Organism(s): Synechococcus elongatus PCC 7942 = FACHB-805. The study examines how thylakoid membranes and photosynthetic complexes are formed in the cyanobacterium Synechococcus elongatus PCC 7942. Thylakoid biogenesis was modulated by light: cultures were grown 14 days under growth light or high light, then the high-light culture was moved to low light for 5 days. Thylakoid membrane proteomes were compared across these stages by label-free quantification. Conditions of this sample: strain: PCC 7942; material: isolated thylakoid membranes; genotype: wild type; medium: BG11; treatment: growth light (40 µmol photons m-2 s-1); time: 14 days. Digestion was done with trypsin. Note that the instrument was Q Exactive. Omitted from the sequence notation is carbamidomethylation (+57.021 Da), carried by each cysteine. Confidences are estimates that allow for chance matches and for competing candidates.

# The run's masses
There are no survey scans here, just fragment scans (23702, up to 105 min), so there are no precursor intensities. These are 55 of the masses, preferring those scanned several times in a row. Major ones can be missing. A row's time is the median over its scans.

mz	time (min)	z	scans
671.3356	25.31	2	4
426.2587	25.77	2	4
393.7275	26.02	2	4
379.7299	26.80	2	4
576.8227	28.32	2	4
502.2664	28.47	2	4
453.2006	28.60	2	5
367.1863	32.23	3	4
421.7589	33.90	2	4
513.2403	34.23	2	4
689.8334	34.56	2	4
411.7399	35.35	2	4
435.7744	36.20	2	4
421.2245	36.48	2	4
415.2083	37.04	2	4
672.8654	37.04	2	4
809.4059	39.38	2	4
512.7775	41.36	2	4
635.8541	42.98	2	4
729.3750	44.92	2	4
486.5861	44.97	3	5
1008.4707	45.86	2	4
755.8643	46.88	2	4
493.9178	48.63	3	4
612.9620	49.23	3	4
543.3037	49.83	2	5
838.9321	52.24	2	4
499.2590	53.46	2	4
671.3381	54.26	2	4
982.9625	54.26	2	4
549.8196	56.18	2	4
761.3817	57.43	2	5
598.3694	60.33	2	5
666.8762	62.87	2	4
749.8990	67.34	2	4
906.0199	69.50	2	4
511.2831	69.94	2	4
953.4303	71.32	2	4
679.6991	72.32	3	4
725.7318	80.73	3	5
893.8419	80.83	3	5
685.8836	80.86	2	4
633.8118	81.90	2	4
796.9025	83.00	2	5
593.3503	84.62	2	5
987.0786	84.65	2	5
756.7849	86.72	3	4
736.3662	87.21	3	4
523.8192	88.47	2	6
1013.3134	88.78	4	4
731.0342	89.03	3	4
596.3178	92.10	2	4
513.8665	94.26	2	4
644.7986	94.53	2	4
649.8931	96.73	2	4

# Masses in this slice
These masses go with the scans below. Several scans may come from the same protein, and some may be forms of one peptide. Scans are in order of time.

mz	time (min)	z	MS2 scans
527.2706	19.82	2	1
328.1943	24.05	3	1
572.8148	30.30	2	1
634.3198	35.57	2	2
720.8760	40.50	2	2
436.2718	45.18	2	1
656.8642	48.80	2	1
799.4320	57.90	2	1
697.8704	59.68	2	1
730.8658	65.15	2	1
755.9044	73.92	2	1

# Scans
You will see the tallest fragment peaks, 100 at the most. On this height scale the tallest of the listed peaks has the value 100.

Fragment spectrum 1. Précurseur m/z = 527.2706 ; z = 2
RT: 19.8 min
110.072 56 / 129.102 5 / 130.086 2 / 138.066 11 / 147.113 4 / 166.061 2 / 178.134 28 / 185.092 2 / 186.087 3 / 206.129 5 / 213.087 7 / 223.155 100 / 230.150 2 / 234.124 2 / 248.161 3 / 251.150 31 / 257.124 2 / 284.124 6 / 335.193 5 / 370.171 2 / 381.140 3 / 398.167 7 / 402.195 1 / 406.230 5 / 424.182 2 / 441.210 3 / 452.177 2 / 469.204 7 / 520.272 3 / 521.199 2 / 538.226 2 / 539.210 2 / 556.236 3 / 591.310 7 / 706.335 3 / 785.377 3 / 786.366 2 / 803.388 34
Ranking:
- HIPDANASTK, probability 99%
Protein: D-3-phosphoglycerate dehydrogenase (Synpcc7942_1501, Q31N38)
Peak assignments: 110.072 = H immonium, 129.102 = y1-H2O, 130.086 = y1-NH3, 147.113 = y1, 185.092 = internal PD-CO, 186.087 = internal AN, 213.087 = internal PD, 223.155 = a2, 230.150 = y2-H2O, 248.161 = y2, 251.150 = b2, 257.124 = internal ANA, 284.124 = internal PDA, 335.193 = y3, 398.167 = internal PDAN, 402.195 = y8++, 406.230 = y4, 469.204 = internal PDANA, 520.272 = y5, 556.236 = internal PDANAS, 591.310 = y6, 706.335 = y7, 785.377 = y8-H2O, 786.366 = y8-NH3, 803.388 = y8

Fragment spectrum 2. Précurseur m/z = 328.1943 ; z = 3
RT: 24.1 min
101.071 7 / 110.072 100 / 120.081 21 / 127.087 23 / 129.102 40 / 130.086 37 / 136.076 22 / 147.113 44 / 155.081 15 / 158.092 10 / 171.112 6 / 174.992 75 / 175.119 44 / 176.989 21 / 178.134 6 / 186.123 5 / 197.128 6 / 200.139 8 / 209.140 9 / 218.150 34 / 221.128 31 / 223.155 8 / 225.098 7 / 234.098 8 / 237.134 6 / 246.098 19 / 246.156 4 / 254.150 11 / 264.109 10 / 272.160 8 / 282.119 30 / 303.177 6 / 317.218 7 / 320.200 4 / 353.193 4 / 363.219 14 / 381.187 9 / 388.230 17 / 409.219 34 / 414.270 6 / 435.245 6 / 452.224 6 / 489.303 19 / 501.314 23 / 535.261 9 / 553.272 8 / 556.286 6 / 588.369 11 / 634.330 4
Ranking:
- IGSHVATVAK, probability 99%
Protein: D-3-phosphoglycerate dehydrogenase (Synpcc7942_1501, Q31N38)
Peak assignments: 110.072 = H immonium, 129.102 = y1-H2O, 130.086 = y1-NH3, 147.113 = y1, 171.112 = b2, 200.139 = y2-H2O, 218.150 = y2, 254.150 = internal VAT-H2O, 264.109 = internal GSH-H2O, 272.160 = internal VAT, 282.119 = internal GSH, 317.218 = y3, 363.219 = y7++, 381.187 = internal GSHV, 409.219 = internal HVAT, 435.245 = y9++, 489.303 = y5, 588.369 = y6

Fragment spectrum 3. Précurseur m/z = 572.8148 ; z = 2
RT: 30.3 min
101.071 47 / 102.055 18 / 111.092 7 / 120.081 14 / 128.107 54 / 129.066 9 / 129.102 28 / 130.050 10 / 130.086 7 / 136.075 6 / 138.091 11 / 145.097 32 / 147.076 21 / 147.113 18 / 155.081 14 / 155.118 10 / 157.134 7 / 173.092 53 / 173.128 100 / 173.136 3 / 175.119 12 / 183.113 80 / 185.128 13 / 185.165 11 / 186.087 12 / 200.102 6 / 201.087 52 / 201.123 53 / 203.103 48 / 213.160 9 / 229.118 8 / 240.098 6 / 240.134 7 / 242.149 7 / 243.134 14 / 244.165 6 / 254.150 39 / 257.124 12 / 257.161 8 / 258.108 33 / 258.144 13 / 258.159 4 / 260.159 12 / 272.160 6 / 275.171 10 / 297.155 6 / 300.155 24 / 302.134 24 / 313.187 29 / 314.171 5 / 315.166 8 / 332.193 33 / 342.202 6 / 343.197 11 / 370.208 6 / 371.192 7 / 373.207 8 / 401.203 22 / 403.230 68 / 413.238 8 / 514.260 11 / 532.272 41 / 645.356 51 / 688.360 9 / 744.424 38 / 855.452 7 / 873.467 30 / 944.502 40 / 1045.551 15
Ranking:
- VTAEVIEAGQK, probability 99%
Protein: D-3-phosphoglycerate dehydrogenase (Synpcc7942_1501, Q31N38)
Peak assignments: 101.071 = Q immonium, 102.055 = E immonium, 129.066 = internal AG, 129.102 = y1-H2O, 130.086 = y1-NH3, 145.097 = internal TA-CO, 147.113 = y1, 155.081 = internal TA-H2O, 173.092 = internal TA, 173.128 = a2, 183.113 = b2-H2O, 185.165 = internal VI-CO, 186.087 = internal GQ, 201.087 = internal AE, 201.123 = b2, 213.160 = internal VI, 229.118 = internal EV, 240.098 = internal EAG-H2O, 243.134 = internal IE, 244.165 = a3, 254.150 = b3-H2O, 257.124 = internal AGQ, 257.161 = y2-H2O, 258.108 = internal EAG, 258.144 = y2-NH3, 272.160 = b3, 275.171 = y2, 300.155 = internal AEV, 302.134 = internal TAE, 314.171 = internal IEA, 315.166 = y3-NH3, 332.193 = y3, 342.202 = internal EVI, 371.192 = internal IEAG, 373.207 = a4, 401.203 = b4, 403.230 = y4, 413.238 = internal AEVI, 514.260 = y5-H2O, 532.272 = y5, 645.356 = y6, 744.424 = y7, 855.452 = y8-H2O, 873.467 = y8, 944.502 = y9, 1045.551 = y10

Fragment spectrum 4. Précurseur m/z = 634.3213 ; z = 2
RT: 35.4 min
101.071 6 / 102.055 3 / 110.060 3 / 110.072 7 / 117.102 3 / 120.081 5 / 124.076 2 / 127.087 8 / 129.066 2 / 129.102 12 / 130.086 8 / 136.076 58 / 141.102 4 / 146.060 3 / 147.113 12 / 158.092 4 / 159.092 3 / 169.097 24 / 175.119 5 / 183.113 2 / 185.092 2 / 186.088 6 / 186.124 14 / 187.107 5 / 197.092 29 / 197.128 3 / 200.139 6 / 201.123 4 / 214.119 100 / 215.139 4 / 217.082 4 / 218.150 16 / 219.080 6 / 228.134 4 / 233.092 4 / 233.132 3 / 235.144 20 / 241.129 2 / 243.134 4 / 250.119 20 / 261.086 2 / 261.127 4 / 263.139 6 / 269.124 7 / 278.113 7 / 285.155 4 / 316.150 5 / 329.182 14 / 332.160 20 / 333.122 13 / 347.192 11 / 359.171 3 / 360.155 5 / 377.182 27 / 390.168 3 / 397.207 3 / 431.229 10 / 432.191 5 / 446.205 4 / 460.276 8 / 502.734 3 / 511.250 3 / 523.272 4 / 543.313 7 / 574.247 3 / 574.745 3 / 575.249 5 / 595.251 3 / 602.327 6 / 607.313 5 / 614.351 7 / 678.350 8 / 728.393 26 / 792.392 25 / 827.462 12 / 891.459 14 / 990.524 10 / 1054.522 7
Ranking:
- VNYVNAM(ox)IEAK, probability 99%
Protein: D-3-phosphoglycerate dehydrogenase (Synpcc7942_1501, Q31N38)
Peak assignments: 102.055 = E immonium, 129.102 = y1-H2O, 130.086 = y1-NH3, 136.076 = Y immonium, 147.113 = y1, 158.092 = internal NA-CO, 186.088 = internal NA, 186.124 = a2, 197.092 = b2-NH3, 200.139 = y2-H2O, 201.123 = y2-NH3, 214.119 = b2, 215.139 = internal IE-CO, 218.150 = y2, 219.080 = internal AM(ox), 233.132 = internal M(ox)I-CO, 235.144 = internal YV-CO, 243.134 = internal IE, 250.119 = internal NY-CO, 261.127 = internal M(ox)I, 263.139 = internal YV, 278.113 = internal NY, 285.155 = internal VNA, 329.182 = y3-H2O, 333.122 = internal NAM(ox), 347.192 = y3, 359.171 = b3-H2O, 360.155 = b3-NH3, 377.182 = b3, 390.168 = internal M(ox)IE, 432.191 = internal VNAM(ox), 446.205 = internal NAM(ox)I, 460.276 = y4, 543.313 = y5-CH4SO, 607.313 = y5, 614.351 = y6-CH4SO, 678.350 = y6, 728.393 = y7-CH4SO, 792.392 = y7, 827.462 = y8-CH4SO, 891.459 = y8, 990.524 = y9-CH4SO, 1054.522 = y9

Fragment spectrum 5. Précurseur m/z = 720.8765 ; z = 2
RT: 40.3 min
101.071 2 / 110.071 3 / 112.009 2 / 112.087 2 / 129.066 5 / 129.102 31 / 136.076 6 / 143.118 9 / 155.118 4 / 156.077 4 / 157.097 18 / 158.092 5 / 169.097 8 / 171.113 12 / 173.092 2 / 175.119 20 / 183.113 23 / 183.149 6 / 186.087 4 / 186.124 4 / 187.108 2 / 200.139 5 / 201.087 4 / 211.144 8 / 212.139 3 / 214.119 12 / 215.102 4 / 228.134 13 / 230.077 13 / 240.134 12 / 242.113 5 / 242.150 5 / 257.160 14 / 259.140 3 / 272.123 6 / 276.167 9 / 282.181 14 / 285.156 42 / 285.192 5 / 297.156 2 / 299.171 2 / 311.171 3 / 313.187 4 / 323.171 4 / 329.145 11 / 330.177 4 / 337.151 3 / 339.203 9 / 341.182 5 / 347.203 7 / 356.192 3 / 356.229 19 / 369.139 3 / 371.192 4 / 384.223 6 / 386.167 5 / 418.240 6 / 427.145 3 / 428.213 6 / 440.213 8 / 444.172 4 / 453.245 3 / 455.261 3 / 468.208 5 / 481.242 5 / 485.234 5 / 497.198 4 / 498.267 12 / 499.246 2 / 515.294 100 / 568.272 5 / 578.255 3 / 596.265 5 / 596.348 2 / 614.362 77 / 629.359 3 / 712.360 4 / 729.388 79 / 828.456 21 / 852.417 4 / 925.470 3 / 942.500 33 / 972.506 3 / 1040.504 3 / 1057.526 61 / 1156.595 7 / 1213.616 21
Ranking:
- AGVGVDNVDVPAATR, probability 99%
Protein: D-3-phosphoglycerate dehydrogenase (Synpcc7942_1501, Q31N38)
Peak assignments: 101.071 = a2, 112.087 = R-NH3 immonium, 129.066 = b2, 129.102 = internal GV-CO, 157.097 = internal GV, 158.092 = y1-NH3, 169.097 = internal PA, 173.092 = internal AT, 175.119 = y1, 186.124 = internal NV-CO, 187.108 = internal VD-CO, 200.139 = a3, 214.119 = internal NV, 215.102 = internal VD, 228.134 = b3, 230.077 = internal DN, 240.134 = internal PAA, 257.160 = a4, 259.140 = y2-NH3, 272.123 = internal GVD, 276.167 = y2, 285.156 = b4, 313.187 = internal GVGV, 329.145 = internal VDN, 330.177 = y3-NH3, 339.203 = internal VPAA, 341.182 = internal PAAT, 347.203 = y3, 356.192 = y7-H2O++, 356.229 = a5, 371.192 = internal VGVD, 384.223 = b5, 386.167 = internal GVDN, 418.240 = y4, 428.213 = internal VDNV, 444.172 = internal DNVD, 481.242 = b6-H2O, 498.267 = y5-NH3, 499.246 = b6, 515.294 = y5, 596.265 = b7-NH3, 596.348 = y6-H2O, 614.362 = y6, 712.360 = b8, 729.388 = y7, 828.456 = y8, 925.470 = y9-NH3, 942.500 = y9, 1040.504 = y10-NH3, 1057.526 = y10, 1156.595 = y11, 1213.616 = y12

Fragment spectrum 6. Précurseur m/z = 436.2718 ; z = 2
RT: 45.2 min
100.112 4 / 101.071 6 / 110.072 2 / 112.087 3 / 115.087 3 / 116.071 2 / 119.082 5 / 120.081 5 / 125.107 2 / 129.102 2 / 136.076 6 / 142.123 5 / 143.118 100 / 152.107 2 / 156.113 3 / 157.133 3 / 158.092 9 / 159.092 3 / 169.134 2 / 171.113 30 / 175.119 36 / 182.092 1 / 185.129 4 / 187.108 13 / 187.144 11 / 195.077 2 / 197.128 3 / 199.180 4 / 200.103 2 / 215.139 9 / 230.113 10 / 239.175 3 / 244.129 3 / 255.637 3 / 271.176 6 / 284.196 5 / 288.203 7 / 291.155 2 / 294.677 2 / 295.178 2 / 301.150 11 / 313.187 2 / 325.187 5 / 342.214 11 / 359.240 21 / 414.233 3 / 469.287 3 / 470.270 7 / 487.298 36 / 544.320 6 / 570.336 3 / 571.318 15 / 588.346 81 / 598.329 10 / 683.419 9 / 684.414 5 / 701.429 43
Ranking:
- GLLTQALR, probability 99%
Protein: D-3-phosphoglycerate dehydrogenase (Synpcc7942_1501, Q31N38)
Peak assignments: 101.071 = Q immonium, 112.087 = R-NH3 immonium, 143.118 = a2, 157.133 = internal AL-CO, 158.092 = y1-NH3, 171.113 = b2, 175.119 = y1, 185.129 = internal AL, 187.144 = internal LT-CO, 197.128 = internal LT-H2O, 200.103 = internal QA, 215.139 = internal LT, 230.113 = internal TQ, 271.176 = y2-NH3, 284.196 = b3, 288.203 = y2, 294.677 = y5++, 301.150 = internal TQA, 313.187 = internal QAL, 342.214 = y3-NH3, 359.240 = y3, 414.233 = internal LTQA, 469.287 = y4-H2O, 470.270 = y4-NH3, 487.298 = y4, 570.336 = y5-H2O, 571.318 = y5-NH3, 588.346 = y5, 683.419 = y6-H2O, 701.429 = y6

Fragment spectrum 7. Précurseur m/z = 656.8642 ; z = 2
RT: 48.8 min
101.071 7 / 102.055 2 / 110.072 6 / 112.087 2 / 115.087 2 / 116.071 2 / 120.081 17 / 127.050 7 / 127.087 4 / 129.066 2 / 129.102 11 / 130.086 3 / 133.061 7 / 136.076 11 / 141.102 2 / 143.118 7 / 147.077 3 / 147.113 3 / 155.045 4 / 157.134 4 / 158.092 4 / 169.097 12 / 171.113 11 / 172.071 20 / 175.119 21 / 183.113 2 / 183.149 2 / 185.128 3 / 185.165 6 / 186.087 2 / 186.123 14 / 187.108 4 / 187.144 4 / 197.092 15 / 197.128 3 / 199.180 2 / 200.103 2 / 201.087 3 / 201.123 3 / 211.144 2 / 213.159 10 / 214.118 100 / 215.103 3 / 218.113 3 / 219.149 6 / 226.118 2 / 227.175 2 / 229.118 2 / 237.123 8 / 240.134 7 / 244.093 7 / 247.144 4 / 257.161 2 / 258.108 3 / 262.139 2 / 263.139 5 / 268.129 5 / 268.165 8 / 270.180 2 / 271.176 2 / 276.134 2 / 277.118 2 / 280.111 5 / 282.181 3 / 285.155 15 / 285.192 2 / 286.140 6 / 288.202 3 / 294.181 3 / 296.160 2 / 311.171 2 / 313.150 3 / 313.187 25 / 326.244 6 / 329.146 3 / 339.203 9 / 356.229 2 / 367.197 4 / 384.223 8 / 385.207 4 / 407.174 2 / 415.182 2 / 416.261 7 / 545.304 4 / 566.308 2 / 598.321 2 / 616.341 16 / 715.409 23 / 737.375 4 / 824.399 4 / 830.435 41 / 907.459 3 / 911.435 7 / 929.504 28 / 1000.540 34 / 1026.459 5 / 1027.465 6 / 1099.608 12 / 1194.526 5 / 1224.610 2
Ranking:
- VNVAVDVAEQIR, probability 99%
Protein: D-3-phosphoglycerate dehydrogenase (Synpcc7942_1501, Q31N38)
Peak assignments: 101.071 = Q immonium, 102.055 = E immonium, 112.087 = R-NH3 immonium, 143.118 = internal VA-CO, 158.092 = y1-NH3, 171.113 = internal VA, 175.119 = y1, 186.123 = a2, 187.108 = internal VD-CO, 197.092 = b2-NH3, 201.087 = internal AE, 214.118 = b2, 215.103 = internal VD, 258.108 = internal EQ, 270.180 = internal VAV, 271.176 = y2-NH3, 285.155 = internal NVA, 285.192 = a3, 286.140 = internal AVD, 288.202 = y2, 296.160 = b3-NH3, 313.187 = b3, 329.146 = internal AEQ, 356.229 = a4, 367.197 = b4-NH3, 384.223 = b4, 385.207 = internal VAVD, 415.182 = internal DVAE, 416.261 = y3, 545.304 = y4, 598.321 = b6, 616.341 = y5, 715.409 = y6, 830.435 = y7, 929.504 = y8, 1000.540 = y9, 1099.608 = y10

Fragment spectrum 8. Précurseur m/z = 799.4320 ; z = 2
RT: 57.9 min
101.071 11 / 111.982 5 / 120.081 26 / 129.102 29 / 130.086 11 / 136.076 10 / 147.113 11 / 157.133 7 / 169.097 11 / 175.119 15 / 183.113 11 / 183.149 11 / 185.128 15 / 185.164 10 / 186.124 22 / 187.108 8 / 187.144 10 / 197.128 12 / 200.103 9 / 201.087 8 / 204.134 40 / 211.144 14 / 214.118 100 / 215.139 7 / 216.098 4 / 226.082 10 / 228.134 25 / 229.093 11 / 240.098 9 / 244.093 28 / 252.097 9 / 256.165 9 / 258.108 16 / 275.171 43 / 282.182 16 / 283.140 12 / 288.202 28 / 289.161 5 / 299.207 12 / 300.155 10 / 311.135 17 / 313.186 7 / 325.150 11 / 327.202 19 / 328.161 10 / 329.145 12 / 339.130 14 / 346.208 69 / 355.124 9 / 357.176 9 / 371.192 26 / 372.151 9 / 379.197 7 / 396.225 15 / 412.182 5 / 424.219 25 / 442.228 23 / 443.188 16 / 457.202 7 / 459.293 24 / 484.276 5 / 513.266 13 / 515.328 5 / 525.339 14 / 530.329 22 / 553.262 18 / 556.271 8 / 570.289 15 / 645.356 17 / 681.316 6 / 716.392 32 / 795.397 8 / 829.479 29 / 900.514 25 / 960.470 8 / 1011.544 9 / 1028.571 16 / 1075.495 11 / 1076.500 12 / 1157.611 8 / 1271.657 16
Ranking:
- GGVINEQALADAIAAGK, probability 99%
Protein: D-3-phosphoglycerate dehydrogenase (Synpcc7942_1501, Q31N38)
Peak assignments: 101.071 = Q immonium, 129.102 = y1-H2O, 130.086 = y1-NH3, 147.113 = y1, 157.133 = internal AL-CO, 185.128 = internal AL, 186.124 = a3, 187.108 = y2-NH3, 200.103 = internal QA, 204.134 = y2, 214.118 = b3, 216.098 = internal NE-CO, 226.082 = internal NE-H2O, 228.134 = internal IN, 240.098 = internal EQ-H2O, 244.093 = internal NE, 256.165 = internal ALA, 258.108 = internal EQ, 275.171 = y3, 299.207 = a4, 300.155 = internal LAD, 311.135 = internal EQA-H2O, 313.186 = internal QAL, 327.202 = b4, 329.145 = internal EQA, 346.208 = y4, 357.176 = internal INE, 371.192 = internal ALAD, 372.151 = internal NEQ, 424.219 = b5-NH3, 442.228 = internal EQAL, 443.188 = internal NEQA, 459.293 = y5, 530.329 = y6, 553.262 = b6-NH3, 570.289 = b6, 645.356 = y7, 681.316 = b7-NH3, 716.392 = y8, 829.479 = y9, 900.514 = y10, 1011.544 = y11-NH3, 1028.571 = y11, 1157.611 = y12, 1271.657 = y13

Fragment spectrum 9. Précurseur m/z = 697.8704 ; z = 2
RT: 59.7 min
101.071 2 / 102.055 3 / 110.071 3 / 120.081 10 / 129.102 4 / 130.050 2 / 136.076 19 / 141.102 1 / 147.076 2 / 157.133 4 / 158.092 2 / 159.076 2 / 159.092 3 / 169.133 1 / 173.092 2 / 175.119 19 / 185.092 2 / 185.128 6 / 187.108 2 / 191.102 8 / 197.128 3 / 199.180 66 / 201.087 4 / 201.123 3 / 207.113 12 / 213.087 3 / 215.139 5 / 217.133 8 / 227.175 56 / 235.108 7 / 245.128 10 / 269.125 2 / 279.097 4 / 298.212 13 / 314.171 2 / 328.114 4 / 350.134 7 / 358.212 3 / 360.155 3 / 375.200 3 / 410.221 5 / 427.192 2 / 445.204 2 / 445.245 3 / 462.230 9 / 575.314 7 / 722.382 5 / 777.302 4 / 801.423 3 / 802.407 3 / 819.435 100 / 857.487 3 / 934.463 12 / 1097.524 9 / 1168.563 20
Ranking:
- LLAYDPFISAER, probability 99%
Protein: D-3-phosphoglycerate dehydrogenase (Synpcc7942_1501, Q31N38)
Peak assignments: 102.055 = E immonium, 120.081 = F immonium, 136.076 = Y immonium, 157.133 = internal LA-CO, 158.092 = y1-NH3, 159.076 = internal SA, 173.092 = internal AE-CO, 175.119 = y1, 185.092 = internal DP-CO, 185.128 = internal LA, 199.180 = a2, 201.087 = internal AE, 201.123 = internal IS, 207.113 = internal AY-CO, 213.087 = internal DP, 217.133 = internal PF-CO, 227.175 = b2, 235.108 = internal AY, 245.128 = internal PF, 279.097 = internal YD, 298.212 = b3, 350.134 = internal AYD, 358.212 = internal PFI, 360.155 = internal DPF, 375.200 = y3, 410.221 = y7++, 445.204 = y4-NH3, 445.245 = internal PFIS, 462.230 = y4, 575.314 = y5, 722.382 = y6, 801.423 = y7-H2O, 802.407 = b7-H2O, 819.435 = y7, 934.463 = y8, 1097.524 = y9, 1168.563 = y10

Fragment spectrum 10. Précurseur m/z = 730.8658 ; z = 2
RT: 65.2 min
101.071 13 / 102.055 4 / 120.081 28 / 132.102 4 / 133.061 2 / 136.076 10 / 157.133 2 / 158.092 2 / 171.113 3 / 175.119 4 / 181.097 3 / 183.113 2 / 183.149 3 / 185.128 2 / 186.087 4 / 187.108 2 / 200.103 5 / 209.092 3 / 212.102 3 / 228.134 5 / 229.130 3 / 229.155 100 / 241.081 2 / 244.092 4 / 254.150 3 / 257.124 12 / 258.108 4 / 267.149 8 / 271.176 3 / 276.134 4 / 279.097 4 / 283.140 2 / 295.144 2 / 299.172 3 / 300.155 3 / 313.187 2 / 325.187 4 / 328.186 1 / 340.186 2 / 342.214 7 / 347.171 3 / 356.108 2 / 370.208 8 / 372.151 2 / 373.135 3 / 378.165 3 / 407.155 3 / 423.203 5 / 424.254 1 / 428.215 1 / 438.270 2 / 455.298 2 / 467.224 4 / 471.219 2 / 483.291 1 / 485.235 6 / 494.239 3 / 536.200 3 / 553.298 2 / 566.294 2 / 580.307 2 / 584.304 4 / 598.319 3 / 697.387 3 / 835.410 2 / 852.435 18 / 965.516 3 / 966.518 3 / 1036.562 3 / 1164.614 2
Ranking:
- IGGAALDVYDQEPL, probability 99%
Protein: D-3-phosphoglycerate dehydrogenase (Synpcc7942_1501, Q31N38)
Peak assignments: 101.071 = Q immonium, 102.055 = E immonium, 132.102 = y1, 136.076 = Y immonium, 171.113 = b2, 186.087 = internal GGA, 200.103 = internal GAA, 228.134 = b3, 229.155 = y2, 257.124 = internal GGAA, 271.176 = a4, 299.172 = b4, 300.155 = internal ALD, 313.187 = internal GAAL, 328.186 = internal LDV, 340.186 = y3-H2O, 342.214 = a5, 370.208 = b5, 373.135 = internal DQE, 378.165 = internal DVY, 407.155 = internal YDQ, 455.298 = a6, 483.291 = b6, 536.200 = internal YDQE, 580.307 = b7-H2O, 598.319 = b7, 697.387 = b8

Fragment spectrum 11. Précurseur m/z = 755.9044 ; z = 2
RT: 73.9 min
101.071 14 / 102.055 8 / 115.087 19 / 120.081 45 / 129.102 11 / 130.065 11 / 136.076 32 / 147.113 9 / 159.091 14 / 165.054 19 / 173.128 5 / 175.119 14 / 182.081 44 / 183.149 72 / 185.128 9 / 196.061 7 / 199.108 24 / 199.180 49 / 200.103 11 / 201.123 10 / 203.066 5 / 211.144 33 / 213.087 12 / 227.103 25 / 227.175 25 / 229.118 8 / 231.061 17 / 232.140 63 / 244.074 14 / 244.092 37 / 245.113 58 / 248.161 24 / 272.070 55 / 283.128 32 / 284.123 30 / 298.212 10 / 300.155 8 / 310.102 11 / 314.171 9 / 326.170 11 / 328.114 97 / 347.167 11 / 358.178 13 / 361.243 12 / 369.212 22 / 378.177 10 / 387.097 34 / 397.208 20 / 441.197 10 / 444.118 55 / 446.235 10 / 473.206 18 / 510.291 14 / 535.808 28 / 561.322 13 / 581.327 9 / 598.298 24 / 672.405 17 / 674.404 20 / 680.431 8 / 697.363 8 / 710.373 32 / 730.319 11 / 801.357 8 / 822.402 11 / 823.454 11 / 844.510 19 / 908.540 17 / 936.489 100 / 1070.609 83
Ranking:
- DDPLPEGILAEITK, probability 99%
Protein: D-3-phosphoglycerate dehydrogenase (Synpcc7942_1501, Q31N38)
Peak assignments: 102.055 = E immonium, 129.102 = y1-H2O, 147.113 = y1, 203.066 = a2, 231.061 = b2, 248.161 = y2, 284.123 = internal PEG, 298.212 = internal ILA, 300.155 = internal EGI, 310.102 = b3-H2O, 314.171 = internal LAE, 326.170 = internal DPL, 328.114 = b3, 361.243 = y3, 397.208 = internal LPEG, 441.197 = b4, 510.291 = internal PEGIL, 535.808 = y10++, 561.322 = y5, 581.327 = internal PEGILA, 674.404 = y6, 844.510 = y8, 1070.609 = y10

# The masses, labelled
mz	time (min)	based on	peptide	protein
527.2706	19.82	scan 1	HIPDANASTK	D-3-phosphoglycerate dehydrogenase (Q31N38)
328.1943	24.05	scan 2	IGSHVATVAK	D-3-phosphoglycerate dehydrogenase (Q31N38)
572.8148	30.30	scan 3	VTAEVIEAGQK	D-3-phosphoglycerate dehydrogenase (Q31N38)
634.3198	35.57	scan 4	VNYVNAM(ox)IEAK	D-3-phosphoglycerate dehydrogenase (Q31N38)
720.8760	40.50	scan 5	AGVGVDNVDVPAATR	D-3-phosphoglycerate dehydrogenase (Q31N38)
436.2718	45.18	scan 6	GLLTQALR	D-3-phosphoglycerate dehydrogenase (Q31N38)
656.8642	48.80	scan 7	VNVAVDVAEQIR	D-3-phosphoglycerate dehydrogenase (Q31N38)
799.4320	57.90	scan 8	GGVINEQALADAIAAGK	D-3-phosphoglycerate dehydrogenase (Q31N38)
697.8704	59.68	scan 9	LLAYDPFISAER	D-3-phosphoglycerate dehydrogenase (Q31N38)
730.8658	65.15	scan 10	IGGAALDVYDQEPL	D-3-phosphoglycerate dehydrogenase (Q31N38)
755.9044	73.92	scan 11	DDPLPEGILAEITK	D-3-phosphoglycerate dehydrogenase (Q31N38)

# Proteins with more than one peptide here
- Scans 1, 2, 3, 4, 5, 6, 7, 8, 9, 10 and 11: 11 peptides of D-3-phosphoglycerate dehydrogenase (Synpcc7942_1501, Q31N38). These scans cover residues 70-80, 87-101, 131-140, 167-176, 182-193, 248-278, 306-317, 390-397, 400-410 and 521-534 of its 546 residues.